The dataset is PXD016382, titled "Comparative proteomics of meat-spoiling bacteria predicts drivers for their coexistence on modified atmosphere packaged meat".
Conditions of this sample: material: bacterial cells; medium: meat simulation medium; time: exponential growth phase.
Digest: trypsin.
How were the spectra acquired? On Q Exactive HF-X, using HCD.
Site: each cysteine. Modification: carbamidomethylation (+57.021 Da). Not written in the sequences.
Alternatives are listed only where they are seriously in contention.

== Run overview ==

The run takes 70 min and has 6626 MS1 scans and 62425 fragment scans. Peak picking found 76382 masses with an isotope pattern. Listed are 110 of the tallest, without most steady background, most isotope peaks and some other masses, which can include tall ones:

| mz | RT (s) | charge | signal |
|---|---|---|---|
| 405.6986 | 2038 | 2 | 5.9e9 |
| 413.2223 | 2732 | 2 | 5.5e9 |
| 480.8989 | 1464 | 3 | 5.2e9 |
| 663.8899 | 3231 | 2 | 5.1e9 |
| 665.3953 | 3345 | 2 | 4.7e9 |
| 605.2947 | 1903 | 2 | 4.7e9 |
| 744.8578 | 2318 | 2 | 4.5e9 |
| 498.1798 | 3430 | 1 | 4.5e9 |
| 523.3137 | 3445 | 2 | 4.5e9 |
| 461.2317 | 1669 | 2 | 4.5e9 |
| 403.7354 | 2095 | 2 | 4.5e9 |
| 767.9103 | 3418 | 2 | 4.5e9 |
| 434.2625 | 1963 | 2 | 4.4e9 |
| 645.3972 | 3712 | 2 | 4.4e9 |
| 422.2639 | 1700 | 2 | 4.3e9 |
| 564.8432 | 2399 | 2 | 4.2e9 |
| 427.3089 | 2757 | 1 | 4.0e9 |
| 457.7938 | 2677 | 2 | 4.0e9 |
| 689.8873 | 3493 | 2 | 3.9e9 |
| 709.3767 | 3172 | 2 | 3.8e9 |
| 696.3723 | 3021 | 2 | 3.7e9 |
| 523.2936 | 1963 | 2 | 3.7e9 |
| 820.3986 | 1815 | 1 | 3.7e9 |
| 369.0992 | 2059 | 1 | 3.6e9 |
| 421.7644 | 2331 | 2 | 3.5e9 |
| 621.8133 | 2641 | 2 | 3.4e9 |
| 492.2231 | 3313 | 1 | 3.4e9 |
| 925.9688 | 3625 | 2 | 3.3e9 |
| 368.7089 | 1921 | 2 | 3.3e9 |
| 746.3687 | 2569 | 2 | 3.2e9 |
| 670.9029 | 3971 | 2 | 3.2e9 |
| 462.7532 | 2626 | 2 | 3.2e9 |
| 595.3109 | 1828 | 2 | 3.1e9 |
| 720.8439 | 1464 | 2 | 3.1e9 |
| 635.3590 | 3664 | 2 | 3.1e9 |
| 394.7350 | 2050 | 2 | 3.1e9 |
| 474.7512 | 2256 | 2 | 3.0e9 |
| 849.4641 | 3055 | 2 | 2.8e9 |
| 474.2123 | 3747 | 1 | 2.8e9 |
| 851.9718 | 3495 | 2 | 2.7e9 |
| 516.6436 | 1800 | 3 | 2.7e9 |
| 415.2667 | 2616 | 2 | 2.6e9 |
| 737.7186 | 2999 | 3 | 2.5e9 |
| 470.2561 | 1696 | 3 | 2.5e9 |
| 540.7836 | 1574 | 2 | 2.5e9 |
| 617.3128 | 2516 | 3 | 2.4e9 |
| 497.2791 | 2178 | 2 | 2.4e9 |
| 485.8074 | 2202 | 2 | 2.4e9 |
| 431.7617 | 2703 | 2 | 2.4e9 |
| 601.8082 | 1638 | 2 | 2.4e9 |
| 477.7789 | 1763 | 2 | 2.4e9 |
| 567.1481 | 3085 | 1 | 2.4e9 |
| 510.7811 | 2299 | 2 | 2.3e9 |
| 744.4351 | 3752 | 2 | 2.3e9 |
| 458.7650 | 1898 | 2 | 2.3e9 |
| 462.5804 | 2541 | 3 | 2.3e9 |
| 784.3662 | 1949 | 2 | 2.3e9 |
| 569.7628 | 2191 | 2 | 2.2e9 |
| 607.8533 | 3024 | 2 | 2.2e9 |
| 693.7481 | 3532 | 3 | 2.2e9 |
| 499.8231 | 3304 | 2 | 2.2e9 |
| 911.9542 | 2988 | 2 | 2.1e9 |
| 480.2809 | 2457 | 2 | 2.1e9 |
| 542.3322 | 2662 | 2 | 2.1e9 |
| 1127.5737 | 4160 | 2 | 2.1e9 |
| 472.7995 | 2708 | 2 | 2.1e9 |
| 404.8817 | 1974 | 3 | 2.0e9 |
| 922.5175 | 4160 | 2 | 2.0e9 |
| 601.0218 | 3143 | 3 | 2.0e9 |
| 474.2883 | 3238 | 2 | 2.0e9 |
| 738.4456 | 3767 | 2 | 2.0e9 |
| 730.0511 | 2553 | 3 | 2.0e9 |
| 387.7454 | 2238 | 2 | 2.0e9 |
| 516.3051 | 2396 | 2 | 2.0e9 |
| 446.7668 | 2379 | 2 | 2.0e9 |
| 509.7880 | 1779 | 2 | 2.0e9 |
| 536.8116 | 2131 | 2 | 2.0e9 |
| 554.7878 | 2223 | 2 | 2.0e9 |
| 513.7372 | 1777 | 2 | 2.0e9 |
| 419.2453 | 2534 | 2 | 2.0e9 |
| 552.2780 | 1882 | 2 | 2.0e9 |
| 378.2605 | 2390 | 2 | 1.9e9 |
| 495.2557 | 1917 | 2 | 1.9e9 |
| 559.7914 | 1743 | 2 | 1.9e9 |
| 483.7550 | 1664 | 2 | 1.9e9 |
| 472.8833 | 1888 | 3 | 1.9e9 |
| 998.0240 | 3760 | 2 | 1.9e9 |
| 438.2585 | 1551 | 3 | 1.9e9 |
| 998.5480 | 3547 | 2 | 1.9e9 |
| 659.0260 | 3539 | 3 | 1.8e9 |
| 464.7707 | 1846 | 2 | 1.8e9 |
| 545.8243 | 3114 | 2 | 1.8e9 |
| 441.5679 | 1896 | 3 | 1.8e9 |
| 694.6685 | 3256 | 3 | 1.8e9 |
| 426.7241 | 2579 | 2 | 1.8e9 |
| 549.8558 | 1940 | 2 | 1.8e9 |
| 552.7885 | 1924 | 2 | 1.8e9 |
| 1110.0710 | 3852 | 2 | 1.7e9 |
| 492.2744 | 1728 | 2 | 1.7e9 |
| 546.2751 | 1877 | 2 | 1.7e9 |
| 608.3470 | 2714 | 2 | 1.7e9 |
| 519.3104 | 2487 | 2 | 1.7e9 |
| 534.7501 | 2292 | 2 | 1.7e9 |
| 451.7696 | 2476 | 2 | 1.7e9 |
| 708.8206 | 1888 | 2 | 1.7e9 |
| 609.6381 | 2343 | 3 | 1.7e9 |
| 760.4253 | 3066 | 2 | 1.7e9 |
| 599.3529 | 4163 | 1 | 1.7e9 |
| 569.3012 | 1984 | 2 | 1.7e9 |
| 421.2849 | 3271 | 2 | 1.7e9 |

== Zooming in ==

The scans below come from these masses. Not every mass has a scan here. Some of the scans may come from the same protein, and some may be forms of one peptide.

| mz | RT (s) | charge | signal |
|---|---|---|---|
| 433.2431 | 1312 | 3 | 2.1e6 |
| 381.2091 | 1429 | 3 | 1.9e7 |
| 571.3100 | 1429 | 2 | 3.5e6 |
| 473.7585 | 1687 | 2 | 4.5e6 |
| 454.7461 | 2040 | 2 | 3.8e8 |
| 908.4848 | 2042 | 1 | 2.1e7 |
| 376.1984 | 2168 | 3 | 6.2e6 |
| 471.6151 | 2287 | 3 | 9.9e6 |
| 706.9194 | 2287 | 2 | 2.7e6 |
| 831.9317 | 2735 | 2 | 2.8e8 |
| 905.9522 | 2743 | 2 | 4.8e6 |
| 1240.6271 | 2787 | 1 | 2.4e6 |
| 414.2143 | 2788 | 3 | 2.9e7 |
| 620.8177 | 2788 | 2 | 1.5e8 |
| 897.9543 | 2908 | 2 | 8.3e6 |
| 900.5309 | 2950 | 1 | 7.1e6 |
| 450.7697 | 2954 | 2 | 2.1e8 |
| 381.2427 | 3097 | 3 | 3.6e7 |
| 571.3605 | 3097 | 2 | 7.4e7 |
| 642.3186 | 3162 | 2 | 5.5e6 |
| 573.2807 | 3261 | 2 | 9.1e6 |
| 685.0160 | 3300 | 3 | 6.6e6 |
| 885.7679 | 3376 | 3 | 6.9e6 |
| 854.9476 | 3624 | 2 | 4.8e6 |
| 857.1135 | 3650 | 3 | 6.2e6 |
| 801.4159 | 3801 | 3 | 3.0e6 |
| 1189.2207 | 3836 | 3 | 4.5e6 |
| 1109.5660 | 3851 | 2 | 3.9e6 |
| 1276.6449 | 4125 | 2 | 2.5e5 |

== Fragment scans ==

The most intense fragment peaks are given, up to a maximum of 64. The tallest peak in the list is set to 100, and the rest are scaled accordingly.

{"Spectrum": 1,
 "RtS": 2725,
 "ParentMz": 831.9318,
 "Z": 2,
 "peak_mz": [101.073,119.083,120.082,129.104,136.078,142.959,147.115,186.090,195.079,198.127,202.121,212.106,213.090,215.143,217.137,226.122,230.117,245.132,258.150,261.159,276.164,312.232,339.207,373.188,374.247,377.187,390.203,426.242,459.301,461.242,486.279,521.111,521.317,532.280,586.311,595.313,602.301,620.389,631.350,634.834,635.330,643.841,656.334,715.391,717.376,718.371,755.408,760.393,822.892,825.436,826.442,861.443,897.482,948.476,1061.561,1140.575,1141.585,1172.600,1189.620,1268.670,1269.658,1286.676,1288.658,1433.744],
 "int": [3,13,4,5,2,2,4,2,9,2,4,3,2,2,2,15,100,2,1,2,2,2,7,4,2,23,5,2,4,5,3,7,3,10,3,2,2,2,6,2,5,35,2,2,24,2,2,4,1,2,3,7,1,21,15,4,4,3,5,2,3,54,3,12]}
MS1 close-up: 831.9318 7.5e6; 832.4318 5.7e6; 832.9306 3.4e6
Peak assignments: 230.117 b2, 1286.676 y12, 643.841 y12++, 717.376 y13++, 377.187 b3, 948.476 y9, 226.122 int(PQ), 1061.561 y10, 1433.744 y13, 532.280 y5, 339.207 int(PQL), 861.443 y8, 631.350 y6, 1189.620 y11, 390.203 y3, 635.330 y12-NH3++, 461.242 y4, 129.104 y1-H2O, 760.393 y7, 202.121 a2, 147.115 y1, 120.082 imm(F), 1269.658 y12-NH3, 212.106 b2-H2O, 586.311 y11-H2O++, 486.279 int(FPQL), 101.073 imm(Q), 1172.600 y11-NH3, 715.391 b6, 213.090 b2-NH3, 1268.670 y12-H2O, 186.090 int(AN), 245.132 int(FP), 198.127 int(PQ-CO), 634.834 y12-H2O++, 656.334 int(PQLSTE), 426.242 int(PQLS), 217.137 int(FP-CO), 602.301 b5, 595.313 y11++, 258.150 y2-H2O
Candidate: TQFPQLSTEVAANEK 99%
Source protein: Peptidyl-prolyl cis-trans isomerase (RAK27_00035, A0AAW9JKY5)

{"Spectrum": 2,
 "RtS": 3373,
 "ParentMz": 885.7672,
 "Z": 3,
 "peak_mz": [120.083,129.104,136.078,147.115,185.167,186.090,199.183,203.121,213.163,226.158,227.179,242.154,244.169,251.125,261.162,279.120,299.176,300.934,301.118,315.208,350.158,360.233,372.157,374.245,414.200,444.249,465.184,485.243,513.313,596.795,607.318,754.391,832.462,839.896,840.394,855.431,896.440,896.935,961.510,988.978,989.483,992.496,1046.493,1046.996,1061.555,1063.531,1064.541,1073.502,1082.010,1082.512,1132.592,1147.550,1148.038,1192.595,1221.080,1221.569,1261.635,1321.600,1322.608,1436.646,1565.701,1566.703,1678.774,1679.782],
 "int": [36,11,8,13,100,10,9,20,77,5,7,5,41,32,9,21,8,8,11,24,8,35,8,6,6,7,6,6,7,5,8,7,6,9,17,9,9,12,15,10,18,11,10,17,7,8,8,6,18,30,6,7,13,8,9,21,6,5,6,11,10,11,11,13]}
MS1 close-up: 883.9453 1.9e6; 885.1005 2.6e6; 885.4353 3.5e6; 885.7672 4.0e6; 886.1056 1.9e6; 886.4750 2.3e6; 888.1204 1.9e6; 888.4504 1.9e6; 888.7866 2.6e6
Peak assignments: 185.167 a2, 213.163 b2, 244.169 y2, 120.083 imm(F), 360.233 b3, 251.125 int(FM-CO), 1082.512 y19++ isotope, 315.208 y3, 279.120 int(FM), 1082.010 y19++, 989.483 y17++ isotope, 840.394 y14++ isotope, 1046.996 y18++ isotope, 1679.782 y14 isotope, 147.115 y1, 896.935 y15++ isotope, 1566.703 y13 isotope, 129.104 y1-H2O, 301.118 int(DGQ), 1436.646 y12, 1678.774 y14, 992.496 y8, 988.978 y17++, 186.090 int(GQ), 1046.493 y18++, 1565.701 y13, 855.431 y7, 896.440 y15++, 199.183 int(IL-CO), 839.896 y14++, 261.162 int(IF), 1221.080 y21++, 350.158 int(FMA), 1192.595 y10, 607.318 y5, 136.078 imm(Y), 299.176 int(GQI), 1064.541 y9 isotope, 372.157 int(ADGQ), 1063.531 y9, 1147.550 y20++, 754.391 y6, 444.249 y4, 227.179 int(IL), 1322.608 y11 isotope, 465.184 int(FMAD), 1073.502 y19-NH3++, 1321.600 y11, 596.795 y10++, 226.158 y2-H2O, 242.154 int(QI)
Candidate: VIFMADGQILEDEEAHTFYEAPK isolated at M+2 95%
Source protein: Amino acid ABC transporter ATP-binding protein (RAK27_00095, A0AAW9JR61)

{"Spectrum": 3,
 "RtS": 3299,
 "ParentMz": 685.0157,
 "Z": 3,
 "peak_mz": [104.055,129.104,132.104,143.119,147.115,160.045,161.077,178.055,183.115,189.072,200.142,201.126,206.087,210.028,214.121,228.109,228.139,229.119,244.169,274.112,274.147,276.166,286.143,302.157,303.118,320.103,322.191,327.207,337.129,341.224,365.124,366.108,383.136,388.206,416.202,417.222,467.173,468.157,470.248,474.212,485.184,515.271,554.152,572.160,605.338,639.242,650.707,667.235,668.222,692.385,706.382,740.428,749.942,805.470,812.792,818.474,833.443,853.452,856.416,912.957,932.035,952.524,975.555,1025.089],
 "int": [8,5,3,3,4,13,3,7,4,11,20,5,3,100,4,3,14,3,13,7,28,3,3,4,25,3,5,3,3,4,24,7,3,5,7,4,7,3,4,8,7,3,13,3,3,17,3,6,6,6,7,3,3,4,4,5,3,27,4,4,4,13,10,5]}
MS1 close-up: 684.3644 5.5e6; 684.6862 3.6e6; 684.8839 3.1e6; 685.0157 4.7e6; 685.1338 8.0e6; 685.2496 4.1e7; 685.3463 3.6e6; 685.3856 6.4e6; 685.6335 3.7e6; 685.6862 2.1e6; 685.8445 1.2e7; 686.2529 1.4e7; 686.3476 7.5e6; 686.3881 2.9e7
Peak assignments: 201.126 a2, 322.191 y2, 912.957 y16++, 417.222 y6++, 856.416 y15++, 833.443 y6, 229.119 b2
Candidate: EVIDAYAKN[+0.9840]GGTPWLDFR 35%; alternatively anything else 65%
Source protein: Peptidyl-prolyl cis-trans isomerase (RAK27_00035, A0AAW9JKY5), if the peptide is right

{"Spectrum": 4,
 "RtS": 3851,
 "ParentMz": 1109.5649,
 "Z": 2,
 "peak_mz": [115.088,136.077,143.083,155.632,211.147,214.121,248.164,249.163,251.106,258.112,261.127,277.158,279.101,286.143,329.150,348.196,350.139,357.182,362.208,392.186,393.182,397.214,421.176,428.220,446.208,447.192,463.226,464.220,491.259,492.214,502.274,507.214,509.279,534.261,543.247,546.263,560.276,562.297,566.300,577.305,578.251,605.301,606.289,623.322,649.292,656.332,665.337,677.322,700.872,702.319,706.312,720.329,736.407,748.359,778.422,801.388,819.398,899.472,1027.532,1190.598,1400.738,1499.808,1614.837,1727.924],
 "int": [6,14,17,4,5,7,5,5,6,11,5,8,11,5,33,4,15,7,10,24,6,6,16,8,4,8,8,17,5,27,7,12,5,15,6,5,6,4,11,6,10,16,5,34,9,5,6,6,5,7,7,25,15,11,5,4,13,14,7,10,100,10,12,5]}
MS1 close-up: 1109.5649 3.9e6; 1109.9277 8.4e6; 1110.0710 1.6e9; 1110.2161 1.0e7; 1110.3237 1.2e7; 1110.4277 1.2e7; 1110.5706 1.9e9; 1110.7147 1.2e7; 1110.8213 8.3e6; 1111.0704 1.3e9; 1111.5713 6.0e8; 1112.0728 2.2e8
Peak assignments: none made
Candidate: not identified

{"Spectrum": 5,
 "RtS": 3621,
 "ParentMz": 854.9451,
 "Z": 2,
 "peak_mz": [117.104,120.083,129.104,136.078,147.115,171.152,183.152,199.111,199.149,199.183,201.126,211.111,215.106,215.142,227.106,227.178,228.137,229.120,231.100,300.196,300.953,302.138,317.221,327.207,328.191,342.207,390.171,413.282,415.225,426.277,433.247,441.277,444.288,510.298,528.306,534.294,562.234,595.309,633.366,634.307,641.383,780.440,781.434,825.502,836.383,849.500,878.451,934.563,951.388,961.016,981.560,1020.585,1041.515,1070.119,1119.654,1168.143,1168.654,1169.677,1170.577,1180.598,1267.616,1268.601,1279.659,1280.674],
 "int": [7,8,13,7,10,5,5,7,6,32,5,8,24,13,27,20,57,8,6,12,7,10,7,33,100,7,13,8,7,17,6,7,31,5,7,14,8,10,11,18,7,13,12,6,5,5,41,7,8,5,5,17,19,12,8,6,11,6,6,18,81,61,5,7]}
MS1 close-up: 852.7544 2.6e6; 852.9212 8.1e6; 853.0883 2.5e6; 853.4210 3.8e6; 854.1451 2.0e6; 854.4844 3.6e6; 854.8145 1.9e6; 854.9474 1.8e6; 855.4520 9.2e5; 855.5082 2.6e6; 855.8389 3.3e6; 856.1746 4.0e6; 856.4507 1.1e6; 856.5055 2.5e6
Peak assignments: none made
Candidate: not identified

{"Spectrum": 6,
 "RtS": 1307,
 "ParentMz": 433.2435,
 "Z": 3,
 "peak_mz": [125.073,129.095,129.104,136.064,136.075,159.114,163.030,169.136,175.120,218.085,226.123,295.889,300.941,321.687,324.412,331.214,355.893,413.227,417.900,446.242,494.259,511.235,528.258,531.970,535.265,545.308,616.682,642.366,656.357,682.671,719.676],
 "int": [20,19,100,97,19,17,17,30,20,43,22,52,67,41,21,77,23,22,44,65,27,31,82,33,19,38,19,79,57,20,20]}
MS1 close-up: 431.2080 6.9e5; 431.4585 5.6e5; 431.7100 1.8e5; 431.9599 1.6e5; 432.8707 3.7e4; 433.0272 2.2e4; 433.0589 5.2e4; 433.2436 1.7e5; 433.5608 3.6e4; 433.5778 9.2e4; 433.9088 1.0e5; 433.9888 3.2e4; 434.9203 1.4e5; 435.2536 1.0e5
Peak assignments: 528.258 b5, 642.366 y6, 331.214 y3, 446.242 y4, 656.357 b6, 321.687 y6++, 545.308 y5, 511.235 b5-NH3, 413.227 b4, 175.120 y1
Candidate: RGAQDKPVN[+0.9840]GVR 99%
Source protein: Peptidyl-prolyl cis-trans isomerase (RAK27_00035, A0AAW9JKY5)

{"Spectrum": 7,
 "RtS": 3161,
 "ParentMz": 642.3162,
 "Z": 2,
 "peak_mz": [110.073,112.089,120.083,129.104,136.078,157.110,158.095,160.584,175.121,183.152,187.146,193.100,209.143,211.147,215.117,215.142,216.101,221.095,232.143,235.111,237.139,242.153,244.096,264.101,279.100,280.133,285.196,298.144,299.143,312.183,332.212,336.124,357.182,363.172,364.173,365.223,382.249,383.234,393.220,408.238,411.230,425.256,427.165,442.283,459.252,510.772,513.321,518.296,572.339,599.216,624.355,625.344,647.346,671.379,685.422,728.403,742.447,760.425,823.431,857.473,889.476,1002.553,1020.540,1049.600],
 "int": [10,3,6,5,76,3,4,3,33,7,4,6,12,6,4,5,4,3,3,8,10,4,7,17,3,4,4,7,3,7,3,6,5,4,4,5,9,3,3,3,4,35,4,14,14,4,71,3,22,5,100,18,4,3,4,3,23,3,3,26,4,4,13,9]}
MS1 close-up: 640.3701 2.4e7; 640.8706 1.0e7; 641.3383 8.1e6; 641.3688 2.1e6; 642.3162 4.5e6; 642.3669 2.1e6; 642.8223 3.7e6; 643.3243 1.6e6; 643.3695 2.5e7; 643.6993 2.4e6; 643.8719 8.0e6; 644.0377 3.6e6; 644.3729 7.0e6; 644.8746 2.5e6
Peak assignments: 136.078 imm(Y), 175.121 y1, 857.473 y7, 742.447 y6, 572.339 y4, 264.101 b2, 459.252 y3, 1020.540 y8, 110.073 imm(H), 312.183 y2, 336.124 int(YDG), 120.083 imm(F), 599.216 b5, 158.095 y1-NH3, 510.772 y8++, 685.422 y5, 427.165 b3, 157.110 y1-H2O, 112.089 imm(R-NH3)
Candidate: [+43.0058]-GYYDGIIFHR 70%; alternatively [+43.0058]-GYYDGLLFHR 5%; alternatively [+43.0058]-GYYDGLIFHR 5%; alternatively anything else 20%
Source protein: Peptidyl-prolyl cis-trans isomerase (RAK27_00035, A0AAW9JKY5)

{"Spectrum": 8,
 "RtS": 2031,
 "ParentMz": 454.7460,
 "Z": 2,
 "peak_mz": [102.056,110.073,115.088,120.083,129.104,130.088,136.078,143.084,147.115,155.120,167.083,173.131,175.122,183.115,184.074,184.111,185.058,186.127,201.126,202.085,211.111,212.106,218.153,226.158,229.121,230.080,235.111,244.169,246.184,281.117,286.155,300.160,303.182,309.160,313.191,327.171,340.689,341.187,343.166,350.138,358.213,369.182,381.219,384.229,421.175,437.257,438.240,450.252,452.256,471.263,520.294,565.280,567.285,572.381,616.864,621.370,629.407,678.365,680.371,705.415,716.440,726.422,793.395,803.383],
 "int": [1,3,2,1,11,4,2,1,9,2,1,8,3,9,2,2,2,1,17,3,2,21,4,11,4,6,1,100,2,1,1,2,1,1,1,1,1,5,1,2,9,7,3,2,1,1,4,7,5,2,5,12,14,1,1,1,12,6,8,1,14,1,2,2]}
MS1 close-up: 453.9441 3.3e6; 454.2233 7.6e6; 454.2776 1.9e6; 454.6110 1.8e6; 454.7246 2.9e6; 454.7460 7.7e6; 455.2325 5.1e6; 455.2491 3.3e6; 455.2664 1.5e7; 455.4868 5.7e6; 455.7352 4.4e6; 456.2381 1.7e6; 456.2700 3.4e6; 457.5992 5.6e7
Peak assignments: 201.126 a2, 567.285 y5, 129.104 y1-H2O, 147.115 y1, 680.371 y6, 452.256 y4, 218.153 y2, 229.121 b2, 130.088 y1-NH3, 381.219 y3, 136.078 imm(Y), 211.111 b2-H2O, 340.689 y6++, 102.056 a1
Candidate: EVIDAYAK 99%
Source protein: Peptidyl-prolyl cis-trans isomerase (RAK27_00035, A0AAW9JKY5)
Probably mixed in: NDIDFQR, charge 2, m/z 454.22; its peaks: 175.122 y1, 230.080 b2, 303.182 y2, 343.166 b3, 450.252 y3, 565.280 y4, 678.365 y5, 793.395 y6

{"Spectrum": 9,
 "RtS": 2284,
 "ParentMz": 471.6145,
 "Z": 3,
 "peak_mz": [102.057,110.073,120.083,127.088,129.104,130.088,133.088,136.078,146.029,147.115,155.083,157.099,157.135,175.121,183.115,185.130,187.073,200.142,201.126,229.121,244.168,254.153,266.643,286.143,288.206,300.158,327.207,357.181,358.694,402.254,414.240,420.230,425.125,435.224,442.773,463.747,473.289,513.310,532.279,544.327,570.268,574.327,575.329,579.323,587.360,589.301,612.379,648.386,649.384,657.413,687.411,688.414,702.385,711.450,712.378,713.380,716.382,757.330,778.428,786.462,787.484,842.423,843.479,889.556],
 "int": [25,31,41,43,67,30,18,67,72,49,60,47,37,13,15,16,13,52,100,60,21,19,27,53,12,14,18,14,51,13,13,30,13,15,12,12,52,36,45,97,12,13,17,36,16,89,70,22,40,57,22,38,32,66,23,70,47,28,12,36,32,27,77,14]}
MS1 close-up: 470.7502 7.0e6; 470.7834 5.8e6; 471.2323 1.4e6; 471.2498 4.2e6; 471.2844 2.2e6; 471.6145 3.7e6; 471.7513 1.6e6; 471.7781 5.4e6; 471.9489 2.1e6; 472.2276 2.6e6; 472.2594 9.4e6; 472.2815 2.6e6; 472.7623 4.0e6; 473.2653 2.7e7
Peak assignments: 589.301 y7, 612.379 b6, 129.104 y1-H2O, 711.450 b7, 147.115 y1, 532.279 y6, 513.310 b5, 702.385 y8, 130.088 y1-NH3, 266.643 y6++, 102.057 imm(E), 435.224 y5, 414.240 b4
Candidate: KGEVVVVIGPSGSGK 99%
Source protein: Amino acid ABC transporter ATP-binding protein (RAK27_00095, A0AAW9JR61)
Probably mixed in: VGELAANIR, charge 2, m/z 471.78; its peaks: 157.099 b2, 175.121 y1, 286.143 b3, 288.206 y2, 402.254 y3, 473.289 y4, 544.327 y5, 657.413 y6, 786.462 y7, 843.479 y8

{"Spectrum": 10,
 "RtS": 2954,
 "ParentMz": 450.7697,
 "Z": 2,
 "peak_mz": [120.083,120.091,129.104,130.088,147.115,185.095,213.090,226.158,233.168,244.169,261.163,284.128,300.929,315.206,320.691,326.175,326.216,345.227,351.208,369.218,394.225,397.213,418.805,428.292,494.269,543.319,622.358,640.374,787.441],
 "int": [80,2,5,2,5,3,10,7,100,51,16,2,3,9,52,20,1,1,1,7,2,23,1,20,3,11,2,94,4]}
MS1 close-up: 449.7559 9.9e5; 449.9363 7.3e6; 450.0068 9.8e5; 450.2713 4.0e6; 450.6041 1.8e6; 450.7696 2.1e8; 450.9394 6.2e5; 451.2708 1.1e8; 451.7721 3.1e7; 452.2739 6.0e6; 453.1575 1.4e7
Peak assignments: 233.168 a2, 640.374 y6, 120.083 imm(F), 320.691 y6++, 244.169 y2, 397.213 int(PDLA), 326.175 int(PDL), 428.292 y4, 261.163 b2, 543.319 y5, 213.090 int(PD), 315.206 y3, 226.158 y2-H2O, 129.104 y1-H2O, 147.115 y1, 787.441 y7, 494.269 int(PDLAP), 185.095 int(PD-CO), 394.225 y7++, 130.088 y1-NH3, 622.358 y6-H2O
Candidate: LFPDLAPK 99%
Source protein: Peptidyl-prolyl cis-trans isomerase (RAK27_00035, A0AAW9JKY5)

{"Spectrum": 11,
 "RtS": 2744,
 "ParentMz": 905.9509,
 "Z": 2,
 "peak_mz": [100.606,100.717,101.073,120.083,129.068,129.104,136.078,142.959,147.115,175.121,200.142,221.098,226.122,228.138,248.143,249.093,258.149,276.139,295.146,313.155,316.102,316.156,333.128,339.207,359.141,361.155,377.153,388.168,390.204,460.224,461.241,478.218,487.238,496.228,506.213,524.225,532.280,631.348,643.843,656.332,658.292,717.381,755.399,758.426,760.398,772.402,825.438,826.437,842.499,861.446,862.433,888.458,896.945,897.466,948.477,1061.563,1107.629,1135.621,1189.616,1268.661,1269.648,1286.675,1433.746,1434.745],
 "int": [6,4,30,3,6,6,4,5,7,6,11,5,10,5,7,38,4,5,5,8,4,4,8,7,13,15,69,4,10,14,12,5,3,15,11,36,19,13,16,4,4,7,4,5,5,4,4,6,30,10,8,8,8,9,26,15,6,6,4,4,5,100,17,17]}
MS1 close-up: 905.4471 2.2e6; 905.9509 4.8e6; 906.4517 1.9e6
Peak assignments: 1286.675 y12, 377.153 b3, 249.093 b2, 524.225 b4, 101.073 imm(Q), 948.477 y9, 532.280 y5, 1434.745 y13 isotope, 1433.746 y13, 643.843 y12++, 496.228 a4, 1061.563 y10, 460.224 b4-CH4SO, 359.141 b3-H2O, 631.348 y6, 461.241 y4, 506.213 b4-H2O, 226.122 int(PQ), 861.446 y8, 390.204 y3, 313.155 b3-CH4SO, 896.945 p-NH3++, 862.433 b7, 248.143 int(QF-CO), 717.381 y13++, 147.115 y1, 339.207 int(PQL), 129.104 y1-H2O, 1269.648 y12-NH3, 221.098 a2, 760.398 y7, 276.139 int(QF), 1268.661 y12-H2O, 1189.616 y11, 656.332 int(PQLSTE), 258.149 y2-H2O, 772.402 y14-H2O++, 120.083 imm(F)
Candidate: M[+15.9949]TQFPQLSTEVAANEK isolated at M+1 99%
Source protein: Peptidyl-prolyl cis-trans isomerase (RAK27_00035, A0AAW9JKY5)

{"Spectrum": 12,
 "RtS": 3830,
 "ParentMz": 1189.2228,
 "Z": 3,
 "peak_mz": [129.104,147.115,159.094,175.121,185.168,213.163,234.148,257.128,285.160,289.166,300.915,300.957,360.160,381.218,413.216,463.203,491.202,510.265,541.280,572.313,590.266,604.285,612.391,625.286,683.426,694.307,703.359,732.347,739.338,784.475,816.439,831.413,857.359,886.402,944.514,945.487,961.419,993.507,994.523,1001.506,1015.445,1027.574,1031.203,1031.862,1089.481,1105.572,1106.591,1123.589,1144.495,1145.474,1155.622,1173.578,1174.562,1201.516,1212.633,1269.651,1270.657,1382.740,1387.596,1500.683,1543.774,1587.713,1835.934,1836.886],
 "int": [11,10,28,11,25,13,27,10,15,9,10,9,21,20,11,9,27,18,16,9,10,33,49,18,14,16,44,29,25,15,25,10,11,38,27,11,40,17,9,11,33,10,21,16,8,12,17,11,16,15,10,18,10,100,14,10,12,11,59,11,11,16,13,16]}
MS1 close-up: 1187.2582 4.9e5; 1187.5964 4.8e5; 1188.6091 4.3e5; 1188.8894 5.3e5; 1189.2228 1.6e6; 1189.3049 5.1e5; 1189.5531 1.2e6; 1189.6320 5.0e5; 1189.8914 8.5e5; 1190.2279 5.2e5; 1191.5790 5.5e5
Peak assignments: 1201.516 y10, 1387.596 y11, 703.359 b6, 886.402 y7, 604.285 int(PDFMI), 1015.445 y8, 732.347 int(PDFMIQ), 159.094 imm(W), 491.202 int(PDFM), 234.148 y2, 944.514 b8, 816.439 b7, 739.338 y6, 185.168 a2, 360.160 int(PDF), 381.218 y3, 510.265 y4, 625.286 y5, 1173.578 b11, 1144.495 y9, 694.307 y11++, 1587.713 y13, 213.163 b2, 1500.683 y12, 129.104 y1-H2O, 147.115 y1, 572.313 b5
Candidate: VIPDFMIQGGDPTGTGM[+15.9949]GGESLWGEEFNDEFSK isolated at M+2 85%; alternatively VIPDFMIQ[+0.9840]GGDPTGTGM[+15.9949]GGESLWGEEFNDEFSK isolated at M+1 5%
Source protein: Peptidyl-prolyl cis-trans isomerase (RAK27_00035, A0AAW9JKY5)

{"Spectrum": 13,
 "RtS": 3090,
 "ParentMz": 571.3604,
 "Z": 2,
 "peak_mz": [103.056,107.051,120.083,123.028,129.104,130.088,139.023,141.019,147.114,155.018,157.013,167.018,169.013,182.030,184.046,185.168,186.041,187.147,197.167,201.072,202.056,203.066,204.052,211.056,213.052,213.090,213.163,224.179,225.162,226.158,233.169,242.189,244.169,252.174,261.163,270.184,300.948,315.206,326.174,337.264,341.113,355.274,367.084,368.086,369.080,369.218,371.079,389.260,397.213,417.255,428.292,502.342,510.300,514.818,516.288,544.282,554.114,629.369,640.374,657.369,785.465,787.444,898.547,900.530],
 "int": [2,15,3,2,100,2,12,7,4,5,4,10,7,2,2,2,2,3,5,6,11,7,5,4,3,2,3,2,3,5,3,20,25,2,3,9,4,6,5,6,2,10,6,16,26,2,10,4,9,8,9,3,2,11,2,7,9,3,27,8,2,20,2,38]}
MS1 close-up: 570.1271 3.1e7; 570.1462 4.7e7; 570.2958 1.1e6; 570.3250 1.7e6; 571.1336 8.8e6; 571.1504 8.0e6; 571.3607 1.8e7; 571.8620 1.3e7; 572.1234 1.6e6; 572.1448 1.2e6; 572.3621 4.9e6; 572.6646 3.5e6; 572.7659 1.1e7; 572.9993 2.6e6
Compared with scan 10, this peptide measures about 241.18 Da heavier. The peaks in common include scan 10's y1, y2, y3, y4, y6 and y7. Moved by the same mass, divided by the ion's charge: that scan's b2 to 502.342 (b4 here), y7++ to 514.818 (y9++ here).
Peak assignments: 129.104 y1-H2O, 900.530 y8, 640.374 y6, 244.169 y2, 787.444 y7, 242.189 b2, 514.818 y9++, 355.274 b3, 428.292 y4, 397.213 int(PDLA), 315.206 y3, 337.264 b3-H2O, 326.174 int(PDL), 226.158 y2-H2O, 147.114 y1, 389.260 int(KLF), 225.162 b2-NH3, 502.342 b4, 120.083 imm(F), 898.547 b8, 130.088 y1-NH3, 224.179 b2-H2O
Candidate: LKLFPDLAPK 99%
Source protein: Peptidyl-prolyl cis-trans isomerase (RAK27_00035, A0AAW9JKY5)

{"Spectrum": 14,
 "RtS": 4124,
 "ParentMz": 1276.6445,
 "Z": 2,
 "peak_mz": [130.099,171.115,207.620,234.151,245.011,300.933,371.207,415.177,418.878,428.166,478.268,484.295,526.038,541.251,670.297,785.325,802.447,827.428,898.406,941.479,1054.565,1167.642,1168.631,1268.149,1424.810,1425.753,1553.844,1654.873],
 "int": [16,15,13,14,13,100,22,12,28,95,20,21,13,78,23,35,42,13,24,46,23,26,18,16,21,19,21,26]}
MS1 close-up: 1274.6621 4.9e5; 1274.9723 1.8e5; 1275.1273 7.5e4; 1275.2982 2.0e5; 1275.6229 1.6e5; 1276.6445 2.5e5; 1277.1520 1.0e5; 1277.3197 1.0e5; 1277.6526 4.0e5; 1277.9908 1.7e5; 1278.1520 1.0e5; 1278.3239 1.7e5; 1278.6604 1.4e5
Peak assignments: 428.166 b4, 541.251 b5, 941.479 y8, 785.325 b7, 1167.642 y10, 1654.873 y15, 898.406 b8, 670.297 b6, 1054.565 y9, 371.207 y3, 1553.844 y14, 1424.810 y13, 484.295 y4, 1268.149 p-NH3++, 171.115 int(GL), 234.151 y2, 827.428 y7
Candidate: CIN[-17.0265]GLEDITEGSLLINDIDLHSK 70%; alternatively anything else 30%
Source protein: Amino acid ABC transporter ATP-binding protein (RAK27_00095, A0AAW9JR61), if the peptide is right

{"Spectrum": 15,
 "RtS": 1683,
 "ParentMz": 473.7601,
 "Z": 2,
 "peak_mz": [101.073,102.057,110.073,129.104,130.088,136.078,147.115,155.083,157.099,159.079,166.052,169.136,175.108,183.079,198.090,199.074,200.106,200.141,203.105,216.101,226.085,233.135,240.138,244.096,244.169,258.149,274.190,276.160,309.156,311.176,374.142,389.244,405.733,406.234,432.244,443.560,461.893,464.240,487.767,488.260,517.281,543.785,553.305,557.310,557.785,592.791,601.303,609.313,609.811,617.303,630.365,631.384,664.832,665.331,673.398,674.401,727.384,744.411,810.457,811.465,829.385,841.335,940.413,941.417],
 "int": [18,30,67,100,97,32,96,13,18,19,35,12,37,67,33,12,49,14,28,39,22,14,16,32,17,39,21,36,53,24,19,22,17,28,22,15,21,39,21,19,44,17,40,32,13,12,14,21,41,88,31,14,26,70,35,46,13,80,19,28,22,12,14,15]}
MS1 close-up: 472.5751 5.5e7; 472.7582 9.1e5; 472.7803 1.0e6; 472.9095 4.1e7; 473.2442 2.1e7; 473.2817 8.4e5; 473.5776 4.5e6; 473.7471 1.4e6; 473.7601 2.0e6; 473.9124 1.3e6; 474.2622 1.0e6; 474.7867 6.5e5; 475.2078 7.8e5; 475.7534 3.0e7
Peak assignments: 744.411 y6, 517.281 y4, 175.108 a2, 630.365 y5, 102.057 imm(E), 203.105 b2, 274.190 y2, 727.384 y6-NH3
Candidate: TTNINEVR 90%
Source protein: Amino acid ABC transporter ATP-binding protein (RAK27_00095, A0AAW9JR61)

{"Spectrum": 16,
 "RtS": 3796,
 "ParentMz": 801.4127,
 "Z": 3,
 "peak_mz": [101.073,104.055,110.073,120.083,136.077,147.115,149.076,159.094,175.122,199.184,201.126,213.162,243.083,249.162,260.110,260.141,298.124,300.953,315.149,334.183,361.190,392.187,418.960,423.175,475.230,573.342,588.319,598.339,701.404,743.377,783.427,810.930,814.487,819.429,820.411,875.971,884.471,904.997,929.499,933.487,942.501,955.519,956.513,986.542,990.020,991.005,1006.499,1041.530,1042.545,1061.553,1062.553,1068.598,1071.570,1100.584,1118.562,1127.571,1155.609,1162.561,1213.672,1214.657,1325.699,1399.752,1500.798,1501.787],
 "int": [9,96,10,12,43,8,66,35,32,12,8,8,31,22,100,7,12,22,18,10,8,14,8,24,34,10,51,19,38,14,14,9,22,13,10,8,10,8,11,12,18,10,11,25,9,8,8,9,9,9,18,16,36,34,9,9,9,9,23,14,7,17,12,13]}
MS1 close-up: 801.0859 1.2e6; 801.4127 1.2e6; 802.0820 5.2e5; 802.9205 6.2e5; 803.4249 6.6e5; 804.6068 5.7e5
Peak assignments: none made
Candidate: unknown

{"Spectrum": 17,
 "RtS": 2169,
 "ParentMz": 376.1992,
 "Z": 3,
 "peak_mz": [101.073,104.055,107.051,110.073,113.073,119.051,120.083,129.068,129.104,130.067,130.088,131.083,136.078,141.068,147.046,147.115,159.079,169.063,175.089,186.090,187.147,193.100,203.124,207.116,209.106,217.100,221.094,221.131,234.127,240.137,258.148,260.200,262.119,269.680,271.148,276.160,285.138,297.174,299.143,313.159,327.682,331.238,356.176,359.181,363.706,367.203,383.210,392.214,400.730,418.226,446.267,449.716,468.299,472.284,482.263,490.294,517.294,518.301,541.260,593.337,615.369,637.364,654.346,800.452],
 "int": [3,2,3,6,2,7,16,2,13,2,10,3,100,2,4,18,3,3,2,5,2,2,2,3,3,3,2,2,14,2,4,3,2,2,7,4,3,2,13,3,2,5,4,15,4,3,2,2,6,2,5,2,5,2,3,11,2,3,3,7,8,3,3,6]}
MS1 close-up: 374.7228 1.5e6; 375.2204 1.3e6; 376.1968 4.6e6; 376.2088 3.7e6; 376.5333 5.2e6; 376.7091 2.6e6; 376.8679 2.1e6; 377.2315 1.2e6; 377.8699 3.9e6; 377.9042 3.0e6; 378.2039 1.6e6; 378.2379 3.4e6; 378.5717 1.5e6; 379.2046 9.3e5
Peak assignments: 136.078 imm(Y), 147.115 y1, 120.083 imm(F), 299.143 a2, 129.104 y1-H2O, 130.088 y1-NH3, 615.369 y5, 800.452 y7, 400.730 y7++, 110.073 imm(H), 331.238 y3, 186.090 int(GQ), 468.299 y4, 363.706 y6-NH3++, 356.176 int(FHA), 101.073 imm(Q), 260.200 y2, 285.138 int(FH), 482.263 y8++, 209.106 int(HA), 221.094 int(YG), 392.214 y7-NH3++, 193.100 int(YG-CO)
Candidate: YYGQFHALK 99%
Source protein: Amino acid ABC transporter ATP-binding protein (RAK27_00095, A0AAW9JR61)

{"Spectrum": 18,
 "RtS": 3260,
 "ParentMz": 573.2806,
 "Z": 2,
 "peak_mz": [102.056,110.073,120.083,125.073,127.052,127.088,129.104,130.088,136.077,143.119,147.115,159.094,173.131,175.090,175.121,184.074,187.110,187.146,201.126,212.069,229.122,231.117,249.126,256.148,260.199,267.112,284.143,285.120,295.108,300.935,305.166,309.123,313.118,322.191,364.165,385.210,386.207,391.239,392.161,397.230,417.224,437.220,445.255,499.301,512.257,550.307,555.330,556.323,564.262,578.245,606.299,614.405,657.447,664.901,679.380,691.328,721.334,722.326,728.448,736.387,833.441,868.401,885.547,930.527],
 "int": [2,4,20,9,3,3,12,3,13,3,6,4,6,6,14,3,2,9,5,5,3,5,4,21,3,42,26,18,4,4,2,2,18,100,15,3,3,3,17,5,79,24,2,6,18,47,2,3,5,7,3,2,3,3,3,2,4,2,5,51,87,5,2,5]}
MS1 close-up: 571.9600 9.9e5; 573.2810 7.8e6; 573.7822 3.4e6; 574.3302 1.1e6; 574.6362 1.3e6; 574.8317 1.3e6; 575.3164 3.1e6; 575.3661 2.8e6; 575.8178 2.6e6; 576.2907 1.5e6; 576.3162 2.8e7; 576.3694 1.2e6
Peak assignments: 322.191 y2, 833.441 y6, 417.224 y6++, 736.387 y5, 550.307 y4, 284.143 int(PW), 437.220 y3, 256.148 int(PW-CO), 120.083 imm(F), 285.120 a4, 512.257 int(PWLD), 313.118 b4, 392.161 b5-H2O, 175.121 y1, 578.245 b6-H2O, 201.126 int(LD-CO), 212.069 b3, 397.230 int(PWL), 159.094 imm(W), 295.108 b4-H2O, 184.074 a3, 229.122 int(LD), 127.052 a2, 305.166 y2-NH3, 691.328 b7-H2O
Candidate: N[-17.0265]GGTPWLDFR 70%; alternatively anything else 30%
Source protein: Peptidyl-prolyl cis-trans isomerase (RAK27_00035, A0AAW9JKY5), if the peptide is right

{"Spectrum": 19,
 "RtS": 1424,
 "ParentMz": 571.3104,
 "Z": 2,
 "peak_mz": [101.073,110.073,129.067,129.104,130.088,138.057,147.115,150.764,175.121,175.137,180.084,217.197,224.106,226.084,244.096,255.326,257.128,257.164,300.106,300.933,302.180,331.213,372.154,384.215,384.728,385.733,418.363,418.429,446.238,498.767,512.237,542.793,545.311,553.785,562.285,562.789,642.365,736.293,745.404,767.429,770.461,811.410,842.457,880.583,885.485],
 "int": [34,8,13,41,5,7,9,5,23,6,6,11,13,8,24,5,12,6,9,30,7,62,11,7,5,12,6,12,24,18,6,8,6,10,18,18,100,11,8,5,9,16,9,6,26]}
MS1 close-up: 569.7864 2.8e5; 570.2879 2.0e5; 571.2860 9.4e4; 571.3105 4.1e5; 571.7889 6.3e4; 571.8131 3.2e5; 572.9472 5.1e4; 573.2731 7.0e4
Compared with scan 6, this peptide measures about 156.10 Da lighter. Shared peaks include scan 6's y1, y3, y4, y5 and y6. Moved by the same mass: that scan's b4 to 257.128 (b3 here), b5 to 372.154 (b4 here).
Peak assignments: 642.365 y6, 331.213 y3, 101.073 a2, 885.485 y8, 446.238 y4, 244.096 int(QD), 175.121 y1, 562.789 p-NH3++, 498.767 y9-NH3++, 811.410 b8, 129.067 b2, 385.733 y7++, 257.128 b3, 372.154 b4, 770.461 y7, 542.793 y10++, 257.164 y2-NH3, 545.311 y5
Candidate: GAQDKPVN[+0.9840]GVR 99%
Source protein: Peptidyl-prolyl cis-trans isomerase (RAK27_00035, A0AAW9JKY5)

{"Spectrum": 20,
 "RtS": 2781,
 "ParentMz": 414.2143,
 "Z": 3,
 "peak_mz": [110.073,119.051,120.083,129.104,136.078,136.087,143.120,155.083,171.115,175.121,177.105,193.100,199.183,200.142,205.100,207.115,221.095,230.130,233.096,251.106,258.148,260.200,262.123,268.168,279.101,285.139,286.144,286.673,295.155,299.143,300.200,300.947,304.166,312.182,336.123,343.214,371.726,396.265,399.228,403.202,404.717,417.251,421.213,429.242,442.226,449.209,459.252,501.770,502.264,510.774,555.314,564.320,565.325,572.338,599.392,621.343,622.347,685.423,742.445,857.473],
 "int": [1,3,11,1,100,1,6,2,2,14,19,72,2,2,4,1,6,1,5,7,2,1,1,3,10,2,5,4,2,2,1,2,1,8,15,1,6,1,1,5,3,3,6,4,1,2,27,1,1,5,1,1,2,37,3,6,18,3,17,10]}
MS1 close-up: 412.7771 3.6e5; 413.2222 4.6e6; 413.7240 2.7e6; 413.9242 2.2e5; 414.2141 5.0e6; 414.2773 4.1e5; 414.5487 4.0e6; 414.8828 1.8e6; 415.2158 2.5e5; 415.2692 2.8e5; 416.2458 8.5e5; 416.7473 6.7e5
Peak assignments: 136.078 imm(Y), 193.100 a2, 572.338 y4, 459.252 y3, 742.445 y6, 336.123 int(YDG), 175.121 y1, 120.083 imm(F), 857.473 y7, 279.101 int(YD), 312.182 y2, 251.106 int(YD-CO), 221.095 b2, 371.726 y6++, 143.120 int(GI-CO), 286.144 int(DGI), 510.774 y8++, 286.673 y4++, 429.242 y7++, 685.423 y5, 449.209 int(YDGI), 171.115 int(GI), 295.155 y2-NH3, 285.139 int(FH), 399.228 int(DGII), 502.264 y8-NH3++, 110.073 imm(H), 442.226 y3-NH3, 230.130 y3++, 501.770 y8-H2O++, 555.314 y4-NH3, 343.214 y5++
Candidate: GYYDGIIFHR 95%
Source protein: Peptidyl-prolyl cis-trans isomerase (RAK27_00035, A0AAW9JKY5)
Probably mixed in: GFGFIER, charge 2, m/z 413.22; its peaks: 205.100 b2, 262.123 b3, 304.166 y2, 417.251 y3, 564.320 y4, 621.343 y5

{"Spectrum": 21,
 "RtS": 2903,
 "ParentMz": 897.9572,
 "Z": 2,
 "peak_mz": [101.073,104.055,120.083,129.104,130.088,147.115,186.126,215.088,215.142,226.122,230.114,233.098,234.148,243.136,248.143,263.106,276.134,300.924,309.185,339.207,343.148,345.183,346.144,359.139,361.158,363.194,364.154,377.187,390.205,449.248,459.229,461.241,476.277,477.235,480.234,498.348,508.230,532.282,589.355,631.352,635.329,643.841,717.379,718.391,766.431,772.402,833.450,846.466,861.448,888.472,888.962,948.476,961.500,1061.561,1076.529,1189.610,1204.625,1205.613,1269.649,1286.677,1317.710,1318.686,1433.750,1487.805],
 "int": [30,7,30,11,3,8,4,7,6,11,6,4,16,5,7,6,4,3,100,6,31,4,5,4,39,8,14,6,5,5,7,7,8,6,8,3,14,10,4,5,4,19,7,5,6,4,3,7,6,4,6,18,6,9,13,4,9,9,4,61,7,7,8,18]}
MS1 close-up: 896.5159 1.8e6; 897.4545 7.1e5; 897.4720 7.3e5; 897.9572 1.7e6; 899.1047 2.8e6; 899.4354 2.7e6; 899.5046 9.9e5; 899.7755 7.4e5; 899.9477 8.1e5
Peak assignments: 1286.677 y12, 361.158 b3, 343.148 b3-H2O, 101.073 imm(Q), 120.083 imm(F), 643.841 y12++, 948.476 y9, 508.230 b4, 226.122 int(PQ), 129.104 y1-H2O, 532.282 y5, 1061.561 y10, 1433.750 y13, 147.115 y1, 480.234 a4, 717.379 y13++, 104.055 imm(M), 461.241 y4, 215.088 b2-H2O, 339.207 int(PQL), 861.448 y8, 377.187 int(TQF), 390.205 y3, 631.352 y6, 233.098 b2, 1189.610 y11, 1269.649 y12-NH3, 635.329 y12-NH3++, 772.402 y14-H2O++, 130.088 y1-NH3
Candidate: MTQFPQLSTEVAANEK isolated at M+1 99%
Source protein: Peptidyl-prolyl cis-trans isomerase (RAK27_00035, A0AAW9JKY5)

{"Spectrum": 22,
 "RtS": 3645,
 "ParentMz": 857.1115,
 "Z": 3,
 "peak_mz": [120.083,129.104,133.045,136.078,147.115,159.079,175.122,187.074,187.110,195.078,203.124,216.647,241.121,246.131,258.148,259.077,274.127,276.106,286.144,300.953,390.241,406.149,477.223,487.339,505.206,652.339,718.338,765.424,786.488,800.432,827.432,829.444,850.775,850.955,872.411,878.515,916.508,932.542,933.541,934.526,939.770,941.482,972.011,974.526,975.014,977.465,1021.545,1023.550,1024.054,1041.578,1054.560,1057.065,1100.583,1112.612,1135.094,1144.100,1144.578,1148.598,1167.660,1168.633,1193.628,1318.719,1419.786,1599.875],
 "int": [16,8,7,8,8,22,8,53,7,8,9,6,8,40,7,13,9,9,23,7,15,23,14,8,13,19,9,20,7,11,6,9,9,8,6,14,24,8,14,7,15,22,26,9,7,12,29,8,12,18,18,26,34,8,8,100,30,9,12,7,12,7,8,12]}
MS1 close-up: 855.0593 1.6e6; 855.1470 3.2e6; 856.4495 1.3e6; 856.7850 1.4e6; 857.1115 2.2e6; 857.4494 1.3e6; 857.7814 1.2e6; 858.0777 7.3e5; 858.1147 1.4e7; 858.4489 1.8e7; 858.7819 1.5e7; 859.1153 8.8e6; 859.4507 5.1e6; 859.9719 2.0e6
Peak assignments: 246.131 a2, 941.482 y8, 1054.560 y9, 1167.660 y10, 274.127 b2, 1148.598 y21++, 147.115 y1, 129.104 y1-H2O, 133.045 a1, 827.432 y7
Candidate: CINGLEDITEGSLLINDIDLHSK 90%
Source protein: Amino acid ABC transporter ATP-binding protein (RAK27_00095, A0AAW9JR61)

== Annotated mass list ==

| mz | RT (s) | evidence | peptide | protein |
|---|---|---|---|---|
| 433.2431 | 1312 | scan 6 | RGAQDKPVN[+0.9840]GVR | Peptidyl-prolyl cis-trans isomerase (A0AAW9JKY5) |
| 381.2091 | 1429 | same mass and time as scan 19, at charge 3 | GAQDKPVN[+0.9840]GVR | Peptidyl-prolyl cis-trans isomerase (A0AAW9JKY5) |
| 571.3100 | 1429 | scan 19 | GAQDKPVN[+0.9840]GVR | Peptidyl-prolyl cis-trans isomerase (A0AAW9JKY5) |
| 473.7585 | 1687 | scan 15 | TTNINEVR | Amino acid ABC transporter ATP-binding protein (A0AAW9JR61) |
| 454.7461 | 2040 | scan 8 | EVIDAYAK | Peptidyl-prolyl cis-trans isomerase (A0AAW9JKY5) |
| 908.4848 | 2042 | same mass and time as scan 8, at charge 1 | EVIDAYAK | Peptidyl-prolyl cis-trans isomerase (A0AAW9JKY5) |
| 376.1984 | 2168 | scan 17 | YYGQFHALK | Amino acid ABC transporter ATP-binding protein (A0AAW9JR61) |
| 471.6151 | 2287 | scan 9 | KGEVVVVIGPSGSGK | Amino acid ABC transporter ATP-binding protein (A0AAW9JR61) |
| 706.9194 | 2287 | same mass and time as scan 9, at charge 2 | KGEVVVVIGPSGSGK | Amino acid ABC transporter ATP-binding protein (A0AAW9JR61) |
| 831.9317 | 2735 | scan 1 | TQFPQLSTEVAANEK | Peptidyl-prolyl cis-trans isomerase (A0AAW9JKY5) |
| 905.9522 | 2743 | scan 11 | M[+15.9949]TQFPQLSTEVAANEK isolated at M+1 | Peptidyl-prolyl cis-trans isomerase (A0AAW9JKY5) |
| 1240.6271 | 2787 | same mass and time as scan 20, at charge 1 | GYYDGIIFHR | Peptidyl-prolyl cis-trans isomerase (A0AAW9JKY5) |
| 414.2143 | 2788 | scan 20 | GYYDGIIFHR | Peptidyl-prolyl cis-trans isomerase (A0AAW9JKY5) |
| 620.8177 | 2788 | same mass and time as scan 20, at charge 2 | GYYDGIIFHR | Peptidyl-prolyl cis-trans isomerase (A0AAW9JKY5) |
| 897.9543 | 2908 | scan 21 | MTQFPQLSTEVAANEK isolated at M+1 | Peptidyl-prolyl cis-trans isomerase (A0AAW9JKY5) |
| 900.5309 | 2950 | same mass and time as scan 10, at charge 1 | LFPDLAPK | Peptidyl-prolyl cis-trans isomerase (A0AAW9JKY5) |
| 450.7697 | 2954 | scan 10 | LFPDLAPK | Peptidyl-prolyl cis-trans isomerase (A0AAW9JKY5) |
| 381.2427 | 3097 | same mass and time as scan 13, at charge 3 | LKLFPDLAPK | Peptidyl-prolyl cis-trans isomerase (A0AAW9JKY5) |
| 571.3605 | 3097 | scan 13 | LKLFPDLAPK | Peptidyl-prolyl cis-trans isomerase (A0AAW9JKY5) |
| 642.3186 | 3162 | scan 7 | [+43.0058]-GYYDGIIFHR (I or L uncertain) | Peptidyl-prolyl cis-trans isomerase (A0AAW9JKY5) |
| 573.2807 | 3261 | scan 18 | N[-17.0265]GGTPWLDFR (uncertain) | Peptidyl-prolyl cis-trans isomerase (A0AAW9JKY5), if the peptide is right |
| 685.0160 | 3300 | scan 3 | EVIDAYAKN[+0.9840]GGTPWLDFR (only a guess) | Peptidyl-prolyl cis-trans isomerase (A0AAW9JKY5), if the peptide is right |
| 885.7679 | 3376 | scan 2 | VIFMADGQILEDEEAHTFYEAPK isolated at M+2 | Amino acid ABC transporter ATP-binding protein (A0AAW9JR61) |
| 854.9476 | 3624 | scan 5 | no label | - |
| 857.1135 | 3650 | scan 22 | CINGLEDITEGSLLINDIDLHSK | Amino acid ABC transporter ATP-binding protein (A0AAW9JR61) |
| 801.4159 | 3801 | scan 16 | no label | - |
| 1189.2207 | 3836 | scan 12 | VIPDFMIQGGDPTGTGM[+15.9949]GGESLWGEEFNDEFSK isolated at M+2 | Peptidyl-prolyl cis-trans isomerase (A0AAW9JKY5) |
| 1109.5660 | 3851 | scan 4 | no label | - |
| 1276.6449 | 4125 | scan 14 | CIN[-17.0265]GLEDITEGSLLINDIDLHSK (uncertain) | Amino acid ABC transporter ATP-binding protein (A0AAW9JR61), if the peptide is right |

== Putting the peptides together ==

- Scans 1, 6, 7, 8, 10, 11, 12, 13, 19, 20 and 21: 9 peptides of Peptidyl-prolyl cis-trans isomerase (RAK27_00035, A0AAW9JKY5). These scans cover residues 1-16, 29-38, 50-92, 139-146 and 178-189 of its 197 residues. Scans 3 and 18 may belong here too.
- Scans 2, 9, 15, 17 and 22: 5 peptides of Amino acid ABC transporter ATP-binding protein (RAK27_00095, A0AAW9JR61). These scans cover residues 10-18, 26-40, 46-76 and 206-228 of its 242 residues. Scan 14 may belong here too.